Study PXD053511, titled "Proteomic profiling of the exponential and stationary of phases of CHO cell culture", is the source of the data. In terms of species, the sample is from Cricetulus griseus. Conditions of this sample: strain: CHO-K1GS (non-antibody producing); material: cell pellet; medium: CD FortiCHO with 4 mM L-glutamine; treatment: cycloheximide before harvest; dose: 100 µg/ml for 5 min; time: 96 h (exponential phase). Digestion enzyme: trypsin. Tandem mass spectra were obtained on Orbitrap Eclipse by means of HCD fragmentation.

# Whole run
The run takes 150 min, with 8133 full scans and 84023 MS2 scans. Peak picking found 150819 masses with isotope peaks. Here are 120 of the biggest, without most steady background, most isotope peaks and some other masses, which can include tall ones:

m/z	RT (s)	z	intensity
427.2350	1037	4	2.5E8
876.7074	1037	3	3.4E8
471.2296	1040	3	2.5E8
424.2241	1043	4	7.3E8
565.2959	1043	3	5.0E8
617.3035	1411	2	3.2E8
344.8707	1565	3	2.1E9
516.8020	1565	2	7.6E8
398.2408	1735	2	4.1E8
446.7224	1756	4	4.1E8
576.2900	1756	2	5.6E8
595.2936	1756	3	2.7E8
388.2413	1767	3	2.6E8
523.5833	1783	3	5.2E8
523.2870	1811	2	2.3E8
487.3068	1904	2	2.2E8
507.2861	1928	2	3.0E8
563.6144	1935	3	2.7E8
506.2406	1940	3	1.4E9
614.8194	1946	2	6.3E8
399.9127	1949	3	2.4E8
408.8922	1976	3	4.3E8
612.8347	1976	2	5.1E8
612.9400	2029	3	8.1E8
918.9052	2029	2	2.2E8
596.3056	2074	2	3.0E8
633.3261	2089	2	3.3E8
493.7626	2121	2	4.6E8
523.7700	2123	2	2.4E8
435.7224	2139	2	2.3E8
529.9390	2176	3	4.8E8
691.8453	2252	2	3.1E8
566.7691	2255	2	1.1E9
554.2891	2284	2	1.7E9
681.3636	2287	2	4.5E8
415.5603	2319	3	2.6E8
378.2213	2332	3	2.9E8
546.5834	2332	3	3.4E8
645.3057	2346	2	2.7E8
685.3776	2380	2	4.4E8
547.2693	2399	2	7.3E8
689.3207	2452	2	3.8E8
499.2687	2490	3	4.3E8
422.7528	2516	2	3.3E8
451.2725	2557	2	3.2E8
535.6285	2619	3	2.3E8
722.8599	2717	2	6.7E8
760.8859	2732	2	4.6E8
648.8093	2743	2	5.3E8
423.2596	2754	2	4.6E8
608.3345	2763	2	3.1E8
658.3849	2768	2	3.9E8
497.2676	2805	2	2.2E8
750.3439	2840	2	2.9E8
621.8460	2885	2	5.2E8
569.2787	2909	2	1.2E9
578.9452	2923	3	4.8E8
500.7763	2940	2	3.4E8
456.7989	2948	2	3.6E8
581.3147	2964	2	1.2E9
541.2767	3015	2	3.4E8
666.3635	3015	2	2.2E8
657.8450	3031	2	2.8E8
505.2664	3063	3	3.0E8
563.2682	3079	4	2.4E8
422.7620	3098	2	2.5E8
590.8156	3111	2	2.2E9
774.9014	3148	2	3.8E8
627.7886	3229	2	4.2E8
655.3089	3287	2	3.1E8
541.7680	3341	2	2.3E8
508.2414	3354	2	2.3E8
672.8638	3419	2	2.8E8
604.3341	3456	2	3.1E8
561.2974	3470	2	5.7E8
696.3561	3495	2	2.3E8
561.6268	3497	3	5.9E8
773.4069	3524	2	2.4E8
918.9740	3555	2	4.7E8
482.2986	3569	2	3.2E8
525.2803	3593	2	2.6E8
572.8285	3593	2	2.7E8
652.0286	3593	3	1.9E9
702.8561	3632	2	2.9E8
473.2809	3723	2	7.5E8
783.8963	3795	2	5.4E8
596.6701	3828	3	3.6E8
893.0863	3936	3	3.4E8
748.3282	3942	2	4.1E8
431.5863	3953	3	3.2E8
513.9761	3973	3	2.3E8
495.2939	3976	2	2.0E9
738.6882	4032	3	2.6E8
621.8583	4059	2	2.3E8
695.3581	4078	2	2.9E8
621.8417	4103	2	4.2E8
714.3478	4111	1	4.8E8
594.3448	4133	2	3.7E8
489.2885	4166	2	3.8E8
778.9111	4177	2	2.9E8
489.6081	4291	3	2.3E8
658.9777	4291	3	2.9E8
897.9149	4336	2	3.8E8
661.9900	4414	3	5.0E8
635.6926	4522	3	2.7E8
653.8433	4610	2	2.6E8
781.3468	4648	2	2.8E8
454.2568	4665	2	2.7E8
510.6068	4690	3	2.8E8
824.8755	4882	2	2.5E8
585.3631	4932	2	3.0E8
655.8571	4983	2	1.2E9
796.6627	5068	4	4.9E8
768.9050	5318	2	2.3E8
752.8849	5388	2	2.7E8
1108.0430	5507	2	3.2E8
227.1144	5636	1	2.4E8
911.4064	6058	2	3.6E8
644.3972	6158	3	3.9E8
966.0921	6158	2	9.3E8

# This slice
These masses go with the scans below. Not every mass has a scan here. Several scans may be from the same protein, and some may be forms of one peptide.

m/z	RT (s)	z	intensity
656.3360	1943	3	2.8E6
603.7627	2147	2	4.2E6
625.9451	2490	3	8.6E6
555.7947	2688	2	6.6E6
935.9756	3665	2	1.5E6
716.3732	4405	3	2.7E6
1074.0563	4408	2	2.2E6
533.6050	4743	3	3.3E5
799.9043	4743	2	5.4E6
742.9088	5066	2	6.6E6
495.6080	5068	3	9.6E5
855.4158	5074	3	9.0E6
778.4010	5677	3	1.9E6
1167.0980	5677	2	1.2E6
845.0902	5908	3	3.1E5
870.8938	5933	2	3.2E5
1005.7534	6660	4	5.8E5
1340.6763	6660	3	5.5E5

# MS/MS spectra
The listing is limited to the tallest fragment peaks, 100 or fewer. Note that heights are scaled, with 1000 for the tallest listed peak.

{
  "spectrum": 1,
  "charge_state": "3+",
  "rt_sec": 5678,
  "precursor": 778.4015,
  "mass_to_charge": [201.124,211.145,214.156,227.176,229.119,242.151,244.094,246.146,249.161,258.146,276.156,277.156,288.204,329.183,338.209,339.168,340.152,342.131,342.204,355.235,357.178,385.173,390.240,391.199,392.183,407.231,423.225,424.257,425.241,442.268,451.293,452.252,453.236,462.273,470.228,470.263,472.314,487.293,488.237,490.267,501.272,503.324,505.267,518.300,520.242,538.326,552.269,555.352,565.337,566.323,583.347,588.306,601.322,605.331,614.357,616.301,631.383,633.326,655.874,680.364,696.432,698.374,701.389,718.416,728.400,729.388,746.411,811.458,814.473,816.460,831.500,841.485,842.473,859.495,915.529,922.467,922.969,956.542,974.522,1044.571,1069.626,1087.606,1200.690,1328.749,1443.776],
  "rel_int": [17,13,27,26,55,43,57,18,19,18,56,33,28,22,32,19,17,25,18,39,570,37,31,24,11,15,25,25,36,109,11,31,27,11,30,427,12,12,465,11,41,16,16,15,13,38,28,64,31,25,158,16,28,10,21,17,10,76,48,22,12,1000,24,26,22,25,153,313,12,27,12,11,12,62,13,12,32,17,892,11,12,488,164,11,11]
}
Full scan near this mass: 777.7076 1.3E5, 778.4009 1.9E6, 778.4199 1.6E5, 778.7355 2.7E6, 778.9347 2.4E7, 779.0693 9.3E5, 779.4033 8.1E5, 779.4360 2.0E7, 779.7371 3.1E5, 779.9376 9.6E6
Assignment: LYNVPGIEGQSMEVSNIVDIR
Chance of being right: 90%
Source protein: Alpha-mannosidase (Man2a1, A0A8C2LPL6)
Marked peaks:
m/z 249.161: a2
m/z 277.156: b2
m/z 288.204: y2
m/z 391.199: b3
m/z 462.273: a4
m/z 490.267: b4
m/z 588.306: y10++
m/z 816.460: y7
m/z 915.529: y8
m/z 922.467: y17++
m/z 1044.571: y9
Apparently also in the isolation window: LDQLIYIPLPDEK, charge 2, m/z 778.93; its peaks: b2 229.119, y2 276.156, b3 357.178, b4 470.263, y4 488.237, b5 583.347, y5 601.322, y6 698.374, b6 746.411, y7 811.458, b7 859.495, b8 956.542, y8 974.522, b9 1069.626, y9 1087.606, y10 1200.690, y11 1328.749, y12 1443.776

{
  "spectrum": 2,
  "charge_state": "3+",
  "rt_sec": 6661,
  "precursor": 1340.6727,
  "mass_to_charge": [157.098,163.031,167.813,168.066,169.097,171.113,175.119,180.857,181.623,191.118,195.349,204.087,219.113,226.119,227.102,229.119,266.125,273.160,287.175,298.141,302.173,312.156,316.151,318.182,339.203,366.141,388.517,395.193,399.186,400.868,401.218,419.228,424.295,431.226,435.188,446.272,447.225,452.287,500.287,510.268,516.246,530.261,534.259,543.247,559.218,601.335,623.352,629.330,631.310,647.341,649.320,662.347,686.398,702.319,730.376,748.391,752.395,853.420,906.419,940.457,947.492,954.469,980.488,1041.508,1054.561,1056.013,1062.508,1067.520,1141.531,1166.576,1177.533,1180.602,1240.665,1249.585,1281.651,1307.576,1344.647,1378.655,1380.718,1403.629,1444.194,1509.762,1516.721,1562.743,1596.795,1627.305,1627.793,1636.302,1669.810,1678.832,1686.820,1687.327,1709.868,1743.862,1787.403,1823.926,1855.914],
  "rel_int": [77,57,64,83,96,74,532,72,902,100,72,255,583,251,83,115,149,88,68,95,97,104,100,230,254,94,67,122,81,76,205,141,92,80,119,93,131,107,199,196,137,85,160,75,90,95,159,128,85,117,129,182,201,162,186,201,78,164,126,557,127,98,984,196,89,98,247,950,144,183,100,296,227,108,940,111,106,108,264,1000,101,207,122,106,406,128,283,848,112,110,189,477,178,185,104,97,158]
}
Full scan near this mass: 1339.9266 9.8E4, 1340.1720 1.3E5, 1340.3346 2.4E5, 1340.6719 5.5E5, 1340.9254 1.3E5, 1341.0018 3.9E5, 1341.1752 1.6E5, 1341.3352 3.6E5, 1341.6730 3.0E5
Assignment: FAVESLTPSSLSLMHSPPDAQNLSEVTLSPMEISTFR as its M+1 isotope
Chance of being right: 99%
Source protein: Alpha-mannosidase (Man2a1, A0A8C2LPL6)
Marked peaks:
m/z 171.113: AV internal
m/z 175.119: y1
m/z 191.118: a2
m/z 219.113: b2
m/z 229.119: VE internal
m/z 298.141: VES-H2O internal
m/z 302.173: SLT internal
m/z 316.151: VES internal
m/z 318.182: b3
m/z 419.228: a4
m/z 447.225: b4
m/z 510.268: y4
m/z 516.246: b5-H2O
m/z 534.259: b5
m/z 623.352: y5
m/z 629.330: b6-H2O
m/z 647.341: b6
m/z 730.376: b7-H2O
m/z 748.391: b7
m/z 752.395: y6
m/z 980.488: y8
m/z 1067.520: y9
m/z 1166.576: y21++
m/z 1180.602: y10
m/z 1281.651: y11
m/z 1380.718: y12
m/z 1444.194: y26++
m/z 1509.762: y13
m/z 1596.795: y14
m/z 1627.305: y30-H2O++
m/z 1627.793: y30-NH3++
m/z 1636.302: y30++
m/z 1686.820: y31++
m/z 1687.327: y31++ iso1
m/z 1709.868: y15
m/z 1823.926: y16

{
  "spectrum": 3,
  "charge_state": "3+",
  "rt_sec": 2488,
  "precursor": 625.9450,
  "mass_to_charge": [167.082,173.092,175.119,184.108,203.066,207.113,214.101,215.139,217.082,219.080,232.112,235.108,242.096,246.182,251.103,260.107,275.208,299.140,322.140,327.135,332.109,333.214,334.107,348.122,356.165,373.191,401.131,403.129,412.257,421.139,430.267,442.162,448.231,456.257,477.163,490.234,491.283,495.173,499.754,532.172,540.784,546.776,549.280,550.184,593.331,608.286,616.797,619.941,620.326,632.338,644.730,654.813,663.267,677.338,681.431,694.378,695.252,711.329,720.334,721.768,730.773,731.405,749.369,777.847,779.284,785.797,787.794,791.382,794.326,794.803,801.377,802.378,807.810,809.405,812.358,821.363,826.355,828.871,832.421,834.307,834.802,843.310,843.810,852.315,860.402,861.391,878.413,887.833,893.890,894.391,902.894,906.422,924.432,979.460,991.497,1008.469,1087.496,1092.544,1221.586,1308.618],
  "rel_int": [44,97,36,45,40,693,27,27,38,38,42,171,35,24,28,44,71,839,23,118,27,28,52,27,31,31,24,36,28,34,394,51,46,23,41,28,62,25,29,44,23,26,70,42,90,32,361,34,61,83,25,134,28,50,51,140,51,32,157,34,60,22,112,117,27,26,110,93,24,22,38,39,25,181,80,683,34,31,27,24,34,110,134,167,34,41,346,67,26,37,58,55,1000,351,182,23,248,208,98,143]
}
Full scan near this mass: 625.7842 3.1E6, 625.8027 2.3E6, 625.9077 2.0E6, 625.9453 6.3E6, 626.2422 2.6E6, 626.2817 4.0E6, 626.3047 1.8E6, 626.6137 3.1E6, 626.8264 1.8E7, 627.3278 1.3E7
Assignment: AYSDMSELTEEESEKK
Chance of being right: 99%
Source protein: Regulator of microtubule dynamics protein 3 (Rmdn3, A0A8C2MC83)
Marked peaks:
m/z 207.113: a2
m/z 235.108: b2
m/z 275.208: y2
m/z 322.140: b3
m/z 334.107: SDM internal
m/z 348.122: MSE internal
m/z 421.139: SDMS internal
m/z 490.234: y8++
m/z 491.283: y4
m/z 546.776: y9++
m/z 619.941: p-H2O+++
m/z 620.326: y5
m/z 654.813: y11++
m/z 711.329: y12-H2O++
m/z 720.334: y12++
m/z 749.369: y6
m/z 777.847: y13++
m/z 812.358: y14-H2O++
m/z 821.363: y14++
m/z 860.402: y7-H2O
m/z 861.391: y7-NH3
m/z 878.413: y7
m/z 893.890: y15-H2O++
m/z 894.391: y15-H2O++ iso1
m/z 902.894: y15++
m/z 979.460: y8
m/z 1092.544: y9
m/z 1221.586: y10
m/z 1308.618: y11
Apparently also in the isolation window: YYDDTYPSVK, charge 2, m/z 625.78; its peaks: y2 246.182, b2 327.135, y3 333.214, y4 430.267, b3 442.162, y5 593.331, y6 694.378, y7 809.405, y8 924.432, y9 1087.496

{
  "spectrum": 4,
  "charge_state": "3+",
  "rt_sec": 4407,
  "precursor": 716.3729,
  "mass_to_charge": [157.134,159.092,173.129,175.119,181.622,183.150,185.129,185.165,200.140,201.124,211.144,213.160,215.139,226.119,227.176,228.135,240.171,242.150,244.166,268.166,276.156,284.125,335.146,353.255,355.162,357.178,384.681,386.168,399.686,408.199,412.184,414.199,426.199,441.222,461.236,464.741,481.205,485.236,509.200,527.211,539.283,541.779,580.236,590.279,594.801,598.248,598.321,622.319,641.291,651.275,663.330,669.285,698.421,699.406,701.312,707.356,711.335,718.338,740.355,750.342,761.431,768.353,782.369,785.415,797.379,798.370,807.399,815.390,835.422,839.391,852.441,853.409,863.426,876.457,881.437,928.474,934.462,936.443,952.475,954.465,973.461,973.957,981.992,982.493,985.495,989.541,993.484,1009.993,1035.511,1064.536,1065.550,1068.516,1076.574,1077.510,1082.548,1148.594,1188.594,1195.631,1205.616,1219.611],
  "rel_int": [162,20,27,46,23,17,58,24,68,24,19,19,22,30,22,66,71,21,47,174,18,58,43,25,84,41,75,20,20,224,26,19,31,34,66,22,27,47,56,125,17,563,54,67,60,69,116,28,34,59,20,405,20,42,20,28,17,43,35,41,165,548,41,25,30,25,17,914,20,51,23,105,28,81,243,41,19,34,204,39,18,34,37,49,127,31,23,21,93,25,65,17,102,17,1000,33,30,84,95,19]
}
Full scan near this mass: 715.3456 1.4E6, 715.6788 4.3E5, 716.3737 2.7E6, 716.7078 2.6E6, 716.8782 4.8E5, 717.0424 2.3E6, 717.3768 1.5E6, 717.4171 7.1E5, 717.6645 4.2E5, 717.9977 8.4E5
Assignment: AIPGEAGDAAVLPGLPQEGQEK
Chance of being right: 99%
Source protein: Regulator of microtubule dynamics protein 3 (Rmdn3, A0A8C2MC83)
Marked peaks:
m/z 157.134: a2
m/z 183.150: IP-CO internal
m/z 185.129: b2
m/z 185.165: VL-CO internal
m/z 211.144: IP internal
m/z 213.160: VL internal
m/z 226.119: PQ internal
m/z 242.150: AAV internal
m/z 268.166: IPG internal
m/z 276.156: y2
m/z 284.125: PGE internal
m/z 355.162: PQE internal
m/z 357.178: DAAV internal
m/z 399.686: y7-NH3++
m/z 408.199: y7++
m/z 412.184: PQEG internal
m/z 461.236: y4
m/z 464.741: y8++
m/z 527.211: PGEAGD internal
m/z 539.283: b6
m/z 541.779: y10++
m/z 590.279: y5
m/z 598.321: y11++
m/z 622.319: PGLPQE internal
m/z 669.285: PQEGQE internal
m/z 701.312: y6-NH3
m/z 711.335: b8
m/z 718.338: y6
m/z 782.369: b9
m/z 797.379: y7-H2O
m/z 798.370: y7-NH3
m/z 815.390: y7
m/z 853.409: b10
m/z 928.474: y8
m/z 934.462: b11-H2O
m/z 952.475: b11
m/z 981.992: y20++
m/z 982.493: y20++ iso1
m/z 985.495: y9
m/z 1064.536: y10-H2O
m/z 1065.550: b12
m/z 1082.548: y10
m/z 1195.631: y11

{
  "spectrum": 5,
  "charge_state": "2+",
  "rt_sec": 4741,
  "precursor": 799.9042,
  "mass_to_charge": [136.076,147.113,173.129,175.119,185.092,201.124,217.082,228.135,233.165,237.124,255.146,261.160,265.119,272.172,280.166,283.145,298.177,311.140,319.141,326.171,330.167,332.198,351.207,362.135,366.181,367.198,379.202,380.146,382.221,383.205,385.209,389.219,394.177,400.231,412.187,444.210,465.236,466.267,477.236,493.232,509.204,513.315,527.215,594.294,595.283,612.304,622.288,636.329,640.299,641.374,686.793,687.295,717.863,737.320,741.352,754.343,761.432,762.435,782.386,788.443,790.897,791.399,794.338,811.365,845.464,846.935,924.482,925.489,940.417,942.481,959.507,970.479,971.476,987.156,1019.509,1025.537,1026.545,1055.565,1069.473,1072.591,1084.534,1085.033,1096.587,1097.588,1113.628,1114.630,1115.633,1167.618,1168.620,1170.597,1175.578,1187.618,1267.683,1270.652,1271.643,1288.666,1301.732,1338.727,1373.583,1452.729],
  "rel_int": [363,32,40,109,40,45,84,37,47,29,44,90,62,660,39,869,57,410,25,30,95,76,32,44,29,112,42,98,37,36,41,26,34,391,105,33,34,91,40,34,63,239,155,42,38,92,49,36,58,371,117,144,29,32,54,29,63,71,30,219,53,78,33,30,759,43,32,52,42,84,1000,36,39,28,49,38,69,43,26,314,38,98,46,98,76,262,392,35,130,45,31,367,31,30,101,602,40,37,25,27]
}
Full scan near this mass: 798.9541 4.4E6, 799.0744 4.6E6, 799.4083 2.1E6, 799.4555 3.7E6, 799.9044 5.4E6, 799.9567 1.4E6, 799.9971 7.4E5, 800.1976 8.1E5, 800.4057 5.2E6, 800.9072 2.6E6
Assignment: FYTDLNGFQIQPR
Chance of being right: 99%
Source protein: Alpha-mannosidase (Man2a1, A0A8C2LPL6)
Marked peaks:
m/z 136.076: immonium Y
m/z 175.119: y1
m/z 217.082: TD internal
m/z 228.135: LN internal
m/z 237.124: YT-CO internal
m/z 255.146: y2-NH3
m/z 265.119: YT internal
m/z 272.172: y2
m/z 283.145: a2
m/z 311.140: b2
m/z 319.141: NGF internal
m/z 330.167: TDL internal
m/z 362.135: YTD-H2O internal
m/z 380.146: YTD internal
m/z 382.221: y3-H2O
m/z 383.205: y3-NH3
m/z 389.219: FQI internal
m/z 394.177: b3-H2O
m/z 400.231: y3
m/z 412.187: b3
m/z 444.210: TDLN internal
m/z 493.232: YTDL internal
m/z 509.204: b4-H2O
m/z 513.315: y4
m/z 527.215: b4
m/z 612.304: a5
m/z 622.288: b5-H2O
m/z 636.329: y11-NH3++
m/z 640.299: b5
m/z 641.374: y5
m/z 737.320: b6-NH3
m/z 754.343: b6
m/z 788.443: y6
m/z 790.897: p-H2O++
m/z 791.399: p-H2O++ iso1
m/z 794.338: b7-NH3
m/z 811.365: b7
m/z 845.464: y7
m/z 940.417: b8-H2O
m/z 942.481: y8-NH3
m/z 959.507: y8
m/z 1055.565: y9-NH3
m/z 1069.473: b9-NH3
m/z 1072.591: y9
m/z 1170.597: y10-NH3
m/z 1187.618: y10
m/z 1270.652: y11-H2O
m/z 1271.643: y11-NH3
m/z 1288.666: y11

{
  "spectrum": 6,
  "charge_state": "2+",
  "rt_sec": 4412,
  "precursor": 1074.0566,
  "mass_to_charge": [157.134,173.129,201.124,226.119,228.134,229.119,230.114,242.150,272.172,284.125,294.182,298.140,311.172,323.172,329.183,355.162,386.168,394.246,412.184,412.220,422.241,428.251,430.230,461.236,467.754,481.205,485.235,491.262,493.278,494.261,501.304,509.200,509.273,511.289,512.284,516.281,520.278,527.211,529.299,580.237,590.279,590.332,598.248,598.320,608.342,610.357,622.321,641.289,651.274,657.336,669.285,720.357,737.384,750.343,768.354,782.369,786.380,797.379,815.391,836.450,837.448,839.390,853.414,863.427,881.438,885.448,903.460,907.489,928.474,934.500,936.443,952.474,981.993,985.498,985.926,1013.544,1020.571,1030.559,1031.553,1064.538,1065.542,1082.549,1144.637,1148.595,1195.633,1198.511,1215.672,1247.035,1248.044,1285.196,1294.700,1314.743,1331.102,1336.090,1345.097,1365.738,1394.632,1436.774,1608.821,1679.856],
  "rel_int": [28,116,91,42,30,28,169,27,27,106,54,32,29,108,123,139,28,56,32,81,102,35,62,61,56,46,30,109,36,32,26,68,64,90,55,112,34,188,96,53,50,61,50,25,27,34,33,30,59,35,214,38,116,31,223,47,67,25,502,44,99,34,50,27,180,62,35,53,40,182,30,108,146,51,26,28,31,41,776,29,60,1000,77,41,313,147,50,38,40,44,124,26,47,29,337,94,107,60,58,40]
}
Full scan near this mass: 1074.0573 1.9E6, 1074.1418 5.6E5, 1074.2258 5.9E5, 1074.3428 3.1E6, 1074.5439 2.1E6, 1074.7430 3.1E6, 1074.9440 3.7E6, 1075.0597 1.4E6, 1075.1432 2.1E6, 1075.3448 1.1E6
Same neutral mass as scan 4, in a different charge state and at about the same time. The peaks in common include scan 4's y5, y7, y8, y9, y10, y11, y11++ and y20++.
Assignment: AIPGEAGDAAVLPGLPQEGQEK
Chance of being right: 99%
Source protein: Regulator of microtubule dynamics protein 3 (Rmdn3, A0A8C2MC83)
Marked peaks:
m/z 157.134: a2
m/z 242.150: AAV internal
m/z 284.125: PGE internal
m/z 355.162: PQE internal
m/z 412.184: PQEG internal
m/z 461.236: y4
m/z 493.278: PGLPQ internal
m/z 527.211: PGEAGD internal
m/z 590.279: y5
m/z 598.320: y11++
m/z 622.321: PGLPQE internal
m/z 669.285: PQEGQE internal
m/z 782.369: b9
m/z 797.379: y7-H2O
m/z 815.391: y7
m/z 853.414: b10
m/z 928.474: y8
m/z 952.474: b11
m/z 981.993: y20++
m/z 985.498: y9
m/z 1064.538: y10-H2O
m/z 1082.549: y10
m/z 1195.633: y11
m/z 1294.700: y12
m/z 1365.738: y13
m/z 1436.774: y14
m/z 1608.821: y16
m/z 1679.856: y17

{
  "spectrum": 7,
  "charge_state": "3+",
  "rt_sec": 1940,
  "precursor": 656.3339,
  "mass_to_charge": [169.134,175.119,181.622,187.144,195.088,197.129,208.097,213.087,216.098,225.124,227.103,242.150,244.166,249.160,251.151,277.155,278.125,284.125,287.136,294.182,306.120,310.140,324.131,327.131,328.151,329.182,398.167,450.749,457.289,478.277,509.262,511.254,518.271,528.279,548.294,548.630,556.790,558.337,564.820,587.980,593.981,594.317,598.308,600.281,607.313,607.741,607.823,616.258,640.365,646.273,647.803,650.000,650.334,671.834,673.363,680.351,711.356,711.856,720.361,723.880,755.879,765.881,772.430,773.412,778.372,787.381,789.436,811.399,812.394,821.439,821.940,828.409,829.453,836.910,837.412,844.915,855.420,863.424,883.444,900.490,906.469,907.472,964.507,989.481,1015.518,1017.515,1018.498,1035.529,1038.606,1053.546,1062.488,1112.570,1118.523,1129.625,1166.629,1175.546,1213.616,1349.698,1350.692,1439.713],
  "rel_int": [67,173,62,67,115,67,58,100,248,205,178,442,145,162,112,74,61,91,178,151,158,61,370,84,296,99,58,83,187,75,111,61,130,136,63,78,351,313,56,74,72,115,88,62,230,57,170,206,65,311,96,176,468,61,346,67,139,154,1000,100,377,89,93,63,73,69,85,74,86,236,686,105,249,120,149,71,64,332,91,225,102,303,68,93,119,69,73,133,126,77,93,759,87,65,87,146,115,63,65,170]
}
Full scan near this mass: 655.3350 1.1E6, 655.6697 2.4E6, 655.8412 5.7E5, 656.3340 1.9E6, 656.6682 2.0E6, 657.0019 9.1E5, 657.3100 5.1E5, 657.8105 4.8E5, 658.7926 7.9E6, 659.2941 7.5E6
Assignment: LQSQAPETPDAGVDTPGKR
Chance of being right: 99%
Source protein: Zinc finger CCCH-type with G patch domain-containing protein (Zgpat, A0A8C2QFX0)
Marked peaks:
m/z 175.119: y1
m/z 213.087: PD internal
m/z 216.098: QS internal
m/z 225.124: b2-NH3
m/z 227.103: PE internal
m/z 242.150: b2
m/z 284.125: PDA internal
m/z 287.136: SQA internal
m/z 310.140: PET-H2O internal
m/z 328.151: PET internal
m/z 329.182: b3
m/z 450.749: y9++
m/z 457.289: y4
m/z 511.254: b5-NH3
m/z 528.279: b5
m/z 556.790: y11++
m/z 558.337: y5
m/z 598.308: y12-H2O++
m/z 607.313: y12++
m/z 650.334: p-H2O+++
m/z 671.834: y13++
m/z 673.363: y6
m/z 711.356: y14-H2O++
m/z 711.856: y14-H2O++ iso1
m/z 720.361: y14++
m/z 755.879: y15++
m/z 772.430: y7
m/z 811.399: y16-NH3++
m/z 829.453: y8
m/z 837.412: b8-H2O
m/z 855.420: b8
m/z 863.424: y17++
m/z 900.490: y9
m/z 1015.518: y10
m/z 1112.570: y11
m/z 1213.616: y12
m/z 1439.713: y14
Apparently also in the isolation window: HGESAWNLENR, charge 2, m/z 656.81; its peaks: b2 195.088, b3 324.131, y8 989.481, y9 1118.523, y10 1175.546

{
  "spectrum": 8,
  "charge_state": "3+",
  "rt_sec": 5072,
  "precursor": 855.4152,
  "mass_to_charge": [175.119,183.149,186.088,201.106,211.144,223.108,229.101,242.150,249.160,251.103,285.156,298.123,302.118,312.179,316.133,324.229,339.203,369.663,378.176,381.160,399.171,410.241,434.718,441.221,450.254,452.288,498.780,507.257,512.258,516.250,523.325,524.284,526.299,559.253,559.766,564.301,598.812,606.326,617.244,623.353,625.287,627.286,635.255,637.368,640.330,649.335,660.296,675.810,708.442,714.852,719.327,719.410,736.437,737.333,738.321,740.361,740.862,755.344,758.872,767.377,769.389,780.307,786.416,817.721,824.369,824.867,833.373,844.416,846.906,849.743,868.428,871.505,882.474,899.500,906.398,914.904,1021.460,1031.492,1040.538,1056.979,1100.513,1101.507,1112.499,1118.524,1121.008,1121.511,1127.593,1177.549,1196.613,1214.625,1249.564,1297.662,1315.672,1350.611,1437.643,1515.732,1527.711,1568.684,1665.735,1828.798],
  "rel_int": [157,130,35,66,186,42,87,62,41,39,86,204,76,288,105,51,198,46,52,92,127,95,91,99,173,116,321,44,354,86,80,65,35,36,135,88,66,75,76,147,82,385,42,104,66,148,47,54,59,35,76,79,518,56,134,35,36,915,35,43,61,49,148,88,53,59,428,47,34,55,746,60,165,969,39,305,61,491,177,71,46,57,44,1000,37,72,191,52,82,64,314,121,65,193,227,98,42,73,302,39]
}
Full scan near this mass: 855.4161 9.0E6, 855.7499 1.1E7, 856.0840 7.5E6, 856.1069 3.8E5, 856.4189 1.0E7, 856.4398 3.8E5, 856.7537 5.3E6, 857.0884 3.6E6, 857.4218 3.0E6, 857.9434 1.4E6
Assignment: LPLQANVYPMSTMSYIQDAEHR
Chance of being right: 95%
Not ruled out: PLLQANVYPMSTMSYIQDAEHR (confidence 5%)
Source protein: Alpha-mannosidase (Man2a1, A0A8C2LPL6)
Marked peaks (best match):
m/z 175.119: y1
m/z 183.149: a2
m/z 186.088: AN internal
m/z 201.106: PM-CO internal
m/z 211.144: b2
m/z 223.108: SY-CO internal
m/z 229.101: PM internal
m/z 242.150: LQ internal
m/z 251.103: SY internal
m/z 285.156: ANV internal
m/z 298.123: PMS-H2O internal
m/z 312.179: y2
m/z 316.133: PMS internal
m/z 324.229: b3
m/z 339.203: PLQ internal
m/z 369.663: y6-NH3++
m/z 378.176: y6++
m/z 410.241: PLQA internal
m/z 434.718: y7++
m/z 441.221: y3
m/z 452.288: b4
m/z 512.258: y4
m/z 516.250: y8++
m/z 523.325: b5
m/z 524.284: PLQAN internal
m/z 559.766: y9++
m/z 623.353: PLQANV internal
m/z 625.287: y10++
m/z 627.286: y5
m/z 635.255: PMSTMS internal
m/z 637.368: b6
m/z 675.810: y11++
m/z 708.442: a7
m/z 719.327: y12++
m/z 719.410: b7-NH3
m/z 736.437: b7
m/z 737.333: y6-H2O
m/z 738.321: y6-NH3
m/z 755.344: y6
m/z 817.721: y21+++
m/z 824.369: y14-H2O++
m/z 824.867: y14-NH3++
m/z 833.373: y14++
m/z 849.743: p-NH3+++
m/z 868.428: y7
m/z 871.505: a8
m/z 882.474: b8-NH3
m/z 899.500: b8
m/z 906.398: y15-NH3++
m/z 914.904: y15++
m/z 1021.460: y17++
m/z 1031.492: y8
m/z 1056.979: y18++
m/z 1100.513: y9-H2O
m/z 1101.507: y9-NH3
m/z 1112.499: y19-NH3++
m/z 1118.524: y9
m/z 1121.008: y19++
m/z 1121.511: y19++ iso1
m/z 1127.593: b10
m/z 1177.549: y20++
m/z 1196.613: b11-H2O
m/z 1214.625: b11
m/z 1249.564: y10
m/z 1297.662: b12-H2O
m/z 1315.672: b12
m/z 1350.611: y11
m/z 1437.643: y12
m/z 1515.732: b14-H2O
m/z 1568.684: y13
m/z 1665.735: y14
m/z 1828.798: y15

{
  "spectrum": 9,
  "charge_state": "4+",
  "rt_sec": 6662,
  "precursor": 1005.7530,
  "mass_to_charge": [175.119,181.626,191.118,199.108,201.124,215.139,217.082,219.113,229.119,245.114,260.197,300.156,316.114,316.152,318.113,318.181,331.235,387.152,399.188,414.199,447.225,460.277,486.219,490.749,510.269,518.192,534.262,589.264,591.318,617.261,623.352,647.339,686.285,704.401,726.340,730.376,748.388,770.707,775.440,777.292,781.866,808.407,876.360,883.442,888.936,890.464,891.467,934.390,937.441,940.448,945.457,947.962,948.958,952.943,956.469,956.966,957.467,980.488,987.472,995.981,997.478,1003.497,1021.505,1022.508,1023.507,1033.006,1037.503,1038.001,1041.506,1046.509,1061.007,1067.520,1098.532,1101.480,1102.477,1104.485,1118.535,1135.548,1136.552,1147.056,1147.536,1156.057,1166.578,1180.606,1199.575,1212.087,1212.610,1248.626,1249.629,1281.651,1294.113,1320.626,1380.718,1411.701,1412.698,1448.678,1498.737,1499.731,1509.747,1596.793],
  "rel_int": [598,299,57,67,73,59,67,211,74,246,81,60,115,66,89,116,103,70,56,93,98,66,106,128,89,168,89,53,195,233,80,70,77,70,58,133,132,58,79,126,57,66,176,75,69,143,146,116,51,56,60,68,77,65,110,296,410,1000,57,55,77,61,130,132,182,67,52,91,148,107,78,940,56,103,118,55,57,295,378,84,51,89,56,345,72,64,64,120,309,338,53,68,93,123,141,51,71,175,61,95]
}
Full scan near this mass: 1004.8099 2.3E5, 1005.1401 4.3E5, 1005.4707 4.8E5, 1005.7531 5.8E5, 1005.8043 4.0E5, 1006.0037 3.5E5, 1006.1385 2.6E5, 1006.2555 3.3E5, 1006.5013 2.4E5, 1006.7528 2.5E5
Assignment: FAVESLTPSSLSLMHSPPDAQNLSEVTLSPMEISTFR as its M+1 isotope
Chance of being right: 95%
Source protein: Alpha-mannosidase (Man2a1, A0A8C2LPL6)
Marked peaks:
m/z 175.119: y1
m/z 191.118: a2
m/z 219.113: b2
m/z 300.156: AVE internal
m/z 316.152: VES internal
m/z 318.181: b3
m/z 447.225: b4
m/z 490.749: y8++
m/z 510.269: y4
m/z 534.262: b5
m/z 623.352: y5
m/z 647.339: b6
m/z 730.376: b7-H2O
m/z 748.388: b7
m/z 883.442: y7
m/z 980.488: y8
m/z 1003.497: y18-NH3++
m/z 1061.007: y19-NH3++
m/z 1067.520: y9
m/z 1098.532: b21++
m/z 1166.578: y21++
m/z 1180.606: y10
m/z 1281.651: y11
m/z 1380.718: y12
m/z 1596.793: y14

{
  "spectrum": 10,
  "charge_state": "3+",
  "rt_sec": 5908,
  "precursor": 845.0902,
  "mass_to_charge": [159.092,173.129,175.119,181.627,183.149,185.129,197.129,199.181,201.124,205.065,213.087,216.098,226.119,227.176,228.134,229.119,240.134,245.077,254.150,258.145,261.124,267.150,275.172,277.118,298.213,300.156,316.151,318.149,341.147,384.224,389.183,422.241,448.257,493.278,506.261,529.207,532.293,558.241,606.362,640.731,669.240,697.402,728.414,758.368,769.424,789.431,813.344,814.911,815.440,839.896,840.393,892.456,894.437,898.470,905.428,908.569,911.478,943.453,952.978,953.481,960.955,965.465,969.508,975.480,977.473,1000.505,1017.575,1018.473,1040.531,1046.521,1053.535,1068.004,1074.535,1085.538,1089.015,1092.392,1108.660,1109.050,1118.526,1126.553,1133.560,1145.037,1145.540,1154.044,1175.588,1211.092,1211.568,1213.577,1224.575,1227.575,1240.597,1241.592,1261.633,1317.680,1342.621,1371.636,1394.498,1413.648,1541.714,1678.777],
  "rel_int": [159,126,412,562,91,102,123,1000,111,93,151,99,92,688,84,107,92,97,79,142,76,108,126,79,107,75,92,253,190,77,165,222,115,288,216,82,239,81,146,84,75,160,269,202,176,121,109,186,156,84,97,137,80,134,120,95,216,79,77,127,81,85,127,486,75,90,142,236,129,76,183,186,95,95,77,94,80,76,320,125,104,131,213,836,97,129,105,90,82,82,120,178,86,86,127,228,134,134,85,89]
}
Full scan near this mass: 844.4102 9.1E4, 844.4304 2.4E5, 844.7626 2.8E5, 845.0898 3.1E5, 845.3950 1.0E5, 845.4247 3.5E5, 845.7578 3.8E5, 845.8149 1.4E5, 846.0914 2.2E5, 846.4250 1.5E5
Assignment: LLATVDLEHQAEEDAEYLAFQK
Chance of being right: 99%
Source protein: Zinc finger CCCH-type with G patch domain-containing protein (Zgpat, A0A8C2QFX0)
Marked peaks:
m/z 199.181: a2
m/z 227.176: b2
m/z 258.145: y2-NH3
m/z 275.172: y2
m/z 298.213: b3
m/z 316.151: TVD internal
m/z 422.241: y3
m/z 493.278: y4
m/z 606.362: y5
m/z 769.424: y6
m/z 839.896: y14++
m/z 840.393: y14++ iso1
m/z 898.470: y7
m/z 960.955: y16++
m/z 969.508: y8
m/z 1018.473: y17++
m/z 1068.004: y18++
m/z 1118.526: y19++
m/z 1145.037: y20-H2O++
m/z 1145.540: y20-NH3++
m/z 1154.044: y20++
m/z 1213.577: y10
m/z 1342.621: y11
m/z 1413.648: y12
m/z 1541.714: y13
m/z 1678.777: y14

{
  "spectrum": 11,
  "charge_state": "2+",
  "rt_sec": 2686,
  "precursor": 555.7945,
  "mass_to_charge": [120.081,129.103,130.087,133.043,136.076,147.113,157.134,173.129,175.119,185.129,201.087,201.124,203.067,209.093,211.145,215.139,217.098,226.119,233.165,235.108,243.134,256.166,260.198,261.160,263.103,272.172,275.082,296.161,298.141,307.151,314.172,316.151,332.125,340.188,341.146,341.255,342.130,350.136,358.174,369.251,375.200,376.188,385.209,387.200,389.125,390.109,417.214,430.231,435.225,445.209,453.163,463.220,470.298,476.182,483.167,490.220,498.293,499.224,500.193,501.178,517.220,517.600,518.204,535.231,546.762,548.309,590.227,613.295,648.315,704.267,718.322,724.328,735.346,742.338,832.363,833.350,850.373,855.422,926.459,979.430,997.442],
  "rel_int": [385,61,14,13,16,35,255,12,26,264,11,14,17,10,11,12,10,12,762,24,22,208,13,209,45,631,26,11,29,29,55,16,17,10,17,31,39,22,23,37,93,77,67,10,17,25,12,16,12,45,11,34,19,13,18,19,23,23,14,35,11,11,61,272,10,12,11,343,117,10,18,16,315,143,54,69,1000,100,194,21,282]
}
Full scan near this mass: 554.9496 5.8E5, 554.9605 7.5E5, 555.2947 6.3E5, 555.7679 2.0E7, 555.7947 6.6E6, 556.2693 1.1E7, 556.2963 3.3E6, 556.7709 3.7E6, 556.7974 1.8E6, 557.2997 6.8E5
Assignment: AIALEPEDPR
Chance of being right: 99%
Source protein: Regulator of microtubule dynamics protein 3 (Rmdn3, A0A8C2MC83)
Marked peaks:
m/z 157.134: a2
m/z 175.119: y1
m/z 185.129: b2
m/z 256.166: b3
m/z 272.172: y2
m/z 296.161: ALE-H2O internal
m/z 307.151: y5++
m/z 314.172: ALE internal
m/z 340.188: LEP internal
m/z 341.255: a4
m/z 342.130: PED internal
m/z 369.251: b4
m/z 387.200: y3
m/z 470.298: a5
m/z 498.293: b5
m/z 613.295: y5
m/z 724.328: y6-H2O
m/z 742.338: y6
m/z 855.422: y7
m/z 926.459: y8
Apparently also in the isolation window: LFDSIC(cam)NNK, charge 2, m/z 555.77; its peaks: y1 147.113, b2 261.160, y3 375.200, b3 376.188, b4 463.220, y4 535.231, y5 648.315, y6 735.346, b7 850.373, y8 997.442

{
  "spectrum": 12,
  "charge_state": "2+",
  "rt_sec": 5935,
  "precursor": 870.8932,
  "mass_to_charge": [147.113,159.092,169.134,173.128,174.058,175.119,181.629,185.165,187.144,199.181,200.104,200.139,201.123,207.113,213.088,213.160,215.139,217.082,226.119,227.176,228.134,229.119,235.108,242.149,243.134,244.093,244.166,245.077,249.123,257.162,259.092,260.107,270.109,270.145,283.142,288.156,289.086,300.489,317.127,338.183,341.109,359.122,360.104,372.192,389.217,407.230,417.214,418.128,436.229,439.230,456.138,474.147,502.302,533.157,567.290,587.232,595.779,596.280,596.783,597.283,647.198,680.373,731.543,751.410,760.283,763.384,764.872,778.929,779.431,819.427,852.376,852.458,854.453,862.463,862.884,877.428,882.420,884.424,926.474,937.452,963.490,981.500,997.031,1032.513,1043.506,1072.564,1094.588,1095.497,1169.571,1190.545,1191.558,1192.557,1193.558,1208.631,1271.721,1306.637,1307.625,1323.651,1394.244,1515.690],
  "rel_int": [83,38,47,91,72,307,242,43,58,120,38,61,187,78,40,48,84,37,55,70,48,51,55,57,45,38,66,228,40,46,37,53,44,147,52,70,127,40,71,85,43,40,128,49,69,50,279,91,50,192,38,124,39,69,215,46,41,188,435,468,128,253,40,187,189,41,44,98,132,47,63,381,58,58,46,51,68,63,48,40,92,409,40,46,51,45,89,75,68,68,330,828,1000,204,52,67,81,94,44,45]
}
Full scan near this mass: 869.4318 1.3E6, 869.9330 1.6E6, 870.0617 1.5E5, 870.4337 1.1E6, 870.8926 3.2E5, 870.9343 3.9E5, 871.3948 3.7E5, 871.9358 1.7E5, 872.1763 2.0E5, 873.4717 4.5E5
Assignment: (ac)-MDEDNLETALQTYR
Chance of being right: 99%
Source protein: Zinc finger CCCH-type with G patch domain-containing protein (Zgpat, A0A8C2QFX0)
Marked peaks:
m/z 174.058: b1
m/z 175.119: y1
m/z 289.086: b2
m/z 338.183: y2
m/z 341.109: EDN-H2O internal
m/z 359.122: EDN internal
m/z 360.104: DED internal
m/z 418.128: b3
m/z 439.230: y3
m/z 474.147: DEDN internal
m/z 533.157: b4
m/z 567.290: y4
m/z 647.198: b5
m/z 680.373: y5
m/z 751.410: y6
m/z 760.283: b6
m/z 852.458: y7
m/z 963.490: y8-H2O
m/z 981.500: y8
m/z 1094.588: y9
m/z 1208.631: y10
m/z 1306.637: y11-NH3
m/z 1323.651: y11

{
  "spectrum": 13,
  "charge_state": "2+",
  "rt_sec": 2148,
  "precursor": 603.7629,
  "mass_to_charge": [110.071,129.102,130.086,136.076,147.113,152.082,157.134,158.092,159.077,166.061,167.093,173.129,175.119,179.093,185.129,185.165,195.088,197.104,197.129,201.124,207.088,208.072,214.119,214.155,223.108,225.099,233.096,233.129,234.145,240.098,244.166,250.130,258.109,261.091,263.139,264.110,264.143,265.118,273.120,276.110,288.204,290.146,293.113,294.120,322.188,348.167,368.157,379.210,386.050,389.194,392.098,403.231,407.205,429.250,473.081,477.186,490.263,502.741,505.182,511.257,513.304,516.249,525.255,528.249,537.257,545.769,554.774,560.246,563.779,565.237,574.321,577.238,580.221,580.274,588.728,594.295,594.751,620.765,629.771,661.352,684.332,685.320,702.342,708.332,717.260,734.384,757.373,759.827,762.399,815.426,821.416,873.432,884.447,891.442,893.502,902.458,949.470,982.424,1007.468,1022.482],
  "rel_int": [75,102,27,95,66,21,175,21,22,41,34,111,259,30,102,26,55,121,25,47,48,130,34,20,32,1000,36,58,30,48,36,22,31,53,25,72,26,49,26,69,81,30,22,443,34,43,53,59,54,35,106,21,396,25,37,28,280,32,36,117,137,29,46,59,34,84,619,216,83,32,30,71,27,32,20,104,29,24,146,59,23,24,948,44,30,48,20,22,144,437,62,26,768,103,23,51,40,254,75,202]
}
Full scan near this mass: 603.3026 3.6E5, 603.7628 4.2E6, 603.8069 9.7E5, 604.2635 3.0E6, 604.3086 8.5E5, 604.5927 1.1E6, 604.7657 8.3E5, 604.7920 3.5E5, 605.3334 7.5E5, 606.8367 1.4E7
Assignment: SHS(ph)LPDSLDR
Chance of being right: 99%
Source protein: Regulator of microtubule dynamics protein 3 (Rmdn3, A0A8C2MC83)
Marked peaks:
m/z 110.071: immonium H
m/z 158.092: y1-NH3
m/z 173.129: SL-CO internal
m/z 175.119: y1
m/z 197.104: a2
m/z 201.124: SL internal
m/z 207.088: b2-H2O
m/z 225.099: b2
m/z 273.120: y2-NH3
m/z 290.146: y2
m/z 294.120: b3-H3PO4
m/z 392.098: b3
m/z 403.231: y3
m/z 407.205: b4-H3PO4
m/z 477.186: a4
m/z 490.263: y4
m/z 505.182: b4
m/z 511.257: y9-H3PO4++
m/z 554.774: p-H3PO4++
m/z 560.246: y9++
m/z 594.751: p-H2O++
m/z 684.332: y6-H2O
m/z 685.320: y6-NH3
m/z 702.342: y6
m/z 717.260: b6
m/z 815.426: y7
m/z 884.447: y8-H3PO4
m/z 982.424: y8

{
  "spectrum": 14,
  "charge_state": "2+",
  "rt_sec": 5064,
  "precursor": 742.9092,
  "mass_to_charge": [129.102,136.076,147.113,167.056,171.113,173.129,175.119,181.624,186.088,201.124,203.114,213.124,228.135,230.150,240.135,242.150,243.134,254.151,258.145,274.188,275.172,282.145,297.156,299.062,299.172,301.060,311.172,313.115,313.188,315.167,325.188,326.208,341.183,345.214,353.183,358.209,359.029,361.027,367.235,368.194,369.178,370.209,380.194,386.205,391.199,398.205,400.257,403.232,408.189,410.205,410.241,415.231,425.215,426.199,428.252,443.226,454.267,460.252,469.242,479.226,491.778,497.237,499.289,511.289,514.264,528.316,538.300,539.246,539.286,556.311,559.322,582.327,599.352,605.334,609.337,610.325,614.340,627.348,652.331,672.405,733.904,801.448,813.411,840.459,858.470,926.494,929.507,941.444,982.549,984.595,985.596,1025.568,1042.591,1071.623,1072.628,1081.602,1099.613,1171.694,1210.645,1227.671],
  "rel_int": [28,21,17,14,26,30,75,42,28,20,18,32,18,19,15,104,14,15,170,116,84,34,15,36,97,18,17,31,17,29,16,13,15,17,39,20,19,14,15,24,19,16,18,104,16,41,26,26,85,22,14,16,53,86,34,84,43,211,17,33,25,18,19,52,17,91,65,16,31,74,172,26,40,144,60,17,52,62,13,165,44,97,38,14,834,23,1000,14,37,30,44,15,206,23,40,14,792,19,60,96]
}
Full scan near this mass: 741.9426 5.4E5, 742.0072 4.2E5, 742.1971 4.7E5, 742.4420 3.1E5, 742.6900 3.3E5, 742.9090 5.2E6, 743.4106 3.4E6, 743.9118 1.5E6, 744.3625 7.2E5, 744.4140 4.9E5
Assignment: SGLQGLAGEIVGEVR
Chance of being right: 99%
Source protein: Regulator of microtubule dynamics protein 3 (Rmdn3, A0A8C2MC83)
Marked peaks:
m/z 171.113: GL internal
m/z 175.119: y1
m/z 186.088: QG internal
m/z 230.150: a3
m/z 240.135: b3-H2O
m/z 242.150: LQ internal
m/z 243.134: EI internal
m/z 258.145: b3
m/z 274.188: y2
m/z 299.172: GLQ internal
m/z 358.209: a4
m/z 368.194: b4-H2O
m/z 369.178: b4-NH3
m/z 370.209: QGLA internal
m/z 386.205: b4
m/z 403.232: y3
m/z 415.231: a5
m/z 425.215: b5-H2O
m/z 426.199: b5-NH3
m/z 443.226: b5
m/z 460.252: y4
m/z 528.316: a6
m/z 538.300: b6-H2O
m/z 539.286: b6-NH3
m/z 556.311: b6
m/z 559.322: y5
m/z 599.352: a7
m/z 605.334: y12-H2O++
m/z 609.337: b7-H2O
m/z 610.325: b7-NH3
m/z 614.340: y12++
m/z 627.348: b7
m/z 672.405: y6
m/z 733.904: p-H2O++
m/z 801.448: y7
m/z 813.411: b9
m/z 840.459: y8-H2O
m/z 858.470: y8
m/z 926.494: b10
m/z 929.507: y9
m/z 1025.568: b11
m/z 1042.591: y10
m/z 1081.602: y11-H2O
m/z 1099.613: y11
m/z 1210.645: y12-NH3
m/z 1227.671: y12

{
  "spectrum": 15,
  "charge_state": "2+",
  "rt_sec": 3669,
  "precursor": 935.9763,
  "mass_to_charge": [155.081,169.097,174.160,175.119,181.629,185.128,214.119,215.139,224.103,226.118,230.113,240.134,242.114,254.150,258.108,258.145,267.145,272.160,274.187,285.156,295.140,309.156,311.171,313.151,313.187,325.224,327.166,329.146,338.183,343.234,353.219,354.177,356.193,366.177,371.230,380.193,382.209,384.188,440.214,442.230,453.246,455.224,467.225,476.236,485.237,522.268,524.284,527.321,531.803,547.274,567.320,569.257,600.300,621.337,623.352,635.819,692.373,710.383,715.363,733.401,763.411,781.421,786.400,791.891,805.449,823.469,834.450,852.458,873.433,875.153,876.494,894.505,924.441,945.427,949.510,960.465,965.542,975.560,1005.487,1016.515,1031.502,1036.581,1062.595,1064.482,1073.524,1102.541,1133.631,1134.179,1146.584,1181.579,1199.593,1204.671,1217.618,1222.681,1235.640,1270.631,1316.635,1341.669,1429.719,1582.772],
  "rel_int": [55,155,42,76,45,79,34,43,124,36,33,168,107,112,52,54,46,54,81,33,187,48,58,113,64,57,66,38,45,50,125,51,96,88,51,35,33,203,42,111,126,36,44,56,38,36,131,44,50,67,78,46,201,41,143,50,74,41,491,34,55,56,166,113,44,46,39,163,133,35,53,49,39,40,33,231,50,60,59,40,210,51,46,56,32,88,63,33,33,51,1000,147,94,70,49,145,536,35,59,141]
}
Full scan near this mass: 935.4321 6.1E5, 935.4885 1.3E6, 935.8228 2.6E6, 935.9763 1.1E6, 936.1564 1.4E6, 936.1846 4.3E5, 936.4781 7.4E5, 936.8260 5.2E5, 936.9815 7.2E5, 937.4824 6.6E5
Assignment: LAQELPDVTNEDSALQK
Chance of being right: 90%
Source protein: Regulator of microtubule dynamics protein 3 (Rmdn3, A0A8C2MC83)
Marked peaks:
m/z 185.128: b2
m/z 258.145: y2-NH3
m/z 313.187: b3
m/z 371.230: y3-NH3
m/z 442.230: b4
m/z 715.363: y13++
m/z 1005.487: y9
m/z 1316.635: y12
m/z 1429.719: y13
Apparently also in the isolation window: LASVPAGGAVAVSAAPGSAAPAASSAPAAAEEK, charge 3, m/z 935.49; its peaks: b3 272.160, y4 476.236, y5 547.274, y8 786.400, b10 823.469, y9 873.433, b11 894.505, y10 960.465, y11 1031.502, y12 1102.541, y13 1199.593, b15 1222.681, y14 1270.631, y15 1341.669, y18 1582.772

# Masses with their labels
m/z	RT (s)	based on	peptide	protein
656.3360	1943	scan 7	LQSQAPETPDAGVDTPGKR	Zgpat
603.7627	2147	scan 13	SHS(ph)LPDSLDR	Rmdn3
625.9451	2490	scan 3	AYSDMSELTEEESEKK	Rmdn3
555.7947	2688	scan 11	AIALEPEDPR	Rmdn3
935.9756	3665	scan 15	LAQELPDVTNEDSALQK	Rmdn3
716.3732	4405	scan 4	AIPGEAGDAAVLPGLPQEGQEK	Rmdn3
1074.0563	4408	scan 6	AIPGEAGDAAVLPGLPQEGQEK	Rmdn3
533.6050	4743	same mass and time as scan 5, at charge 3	FYTDLNGFQIQPR	Man2a1
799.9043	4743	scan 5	FYTDLNGFQIQPR	Man2a1
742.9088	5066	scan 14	SGLQGLAGEIVGEVR	Rmdn3
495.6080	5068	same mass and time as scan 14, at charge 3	SGLQGLAGEIVGEVR	Rmdn3
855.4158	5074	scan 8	LPLQANVYPMSTMSYIQDAEHR	Man2a1
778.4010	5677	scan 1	LYNVPGIEGQSMEVSNIVDIR	Man2a1
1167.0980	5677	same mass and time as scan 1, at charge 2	LYNVPGIEGQSMEVSNIVDIR	Man2a1
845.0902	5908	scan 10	LLATVDLEHQAEEDAEYLAFQK	Zgpat
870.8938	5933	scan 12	(ac)-MDEDNLETALQTYR	Zgpat
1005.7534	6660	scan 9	FAVESLTPSSLSLMHSPPDAQNLSEVTLSPMEISTFR as its M+1 isotope	Man2a1
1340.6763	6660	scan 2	FAVESLTPSSLSLMHSPPDAQNLSEVTLSPMEISTFR as its M+1 isotope	Man2a1

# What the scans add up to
- Scans 1, 2, 5, 8 and 9: 4 peptides of Alpha-mannosidase (Man2a1, A0A8C2LPL6). These scans cover residues 851-871, 892-904, 910-931 and 1107-1143 of its 1147 residues.
- Scans 3, 4, 6, 11, 13, 14 and 15: 6 peptides of Regulator of microtubule dynamics protein 3 (Rmdn3, A0A8C2MC83). These scans cover residues 44-53, 68-89, 113-127, 284-299, 356-365 and 444-460 of its 471 residues.
- Scans 7, 10 and 12: 3 peptides of Zinc finger CCCH-type with G patch domain-containing protein (Zgpat, A0A8C2QFX0). These scans cover residues 1-14, 62-83 and 402-420 of its 511 residues.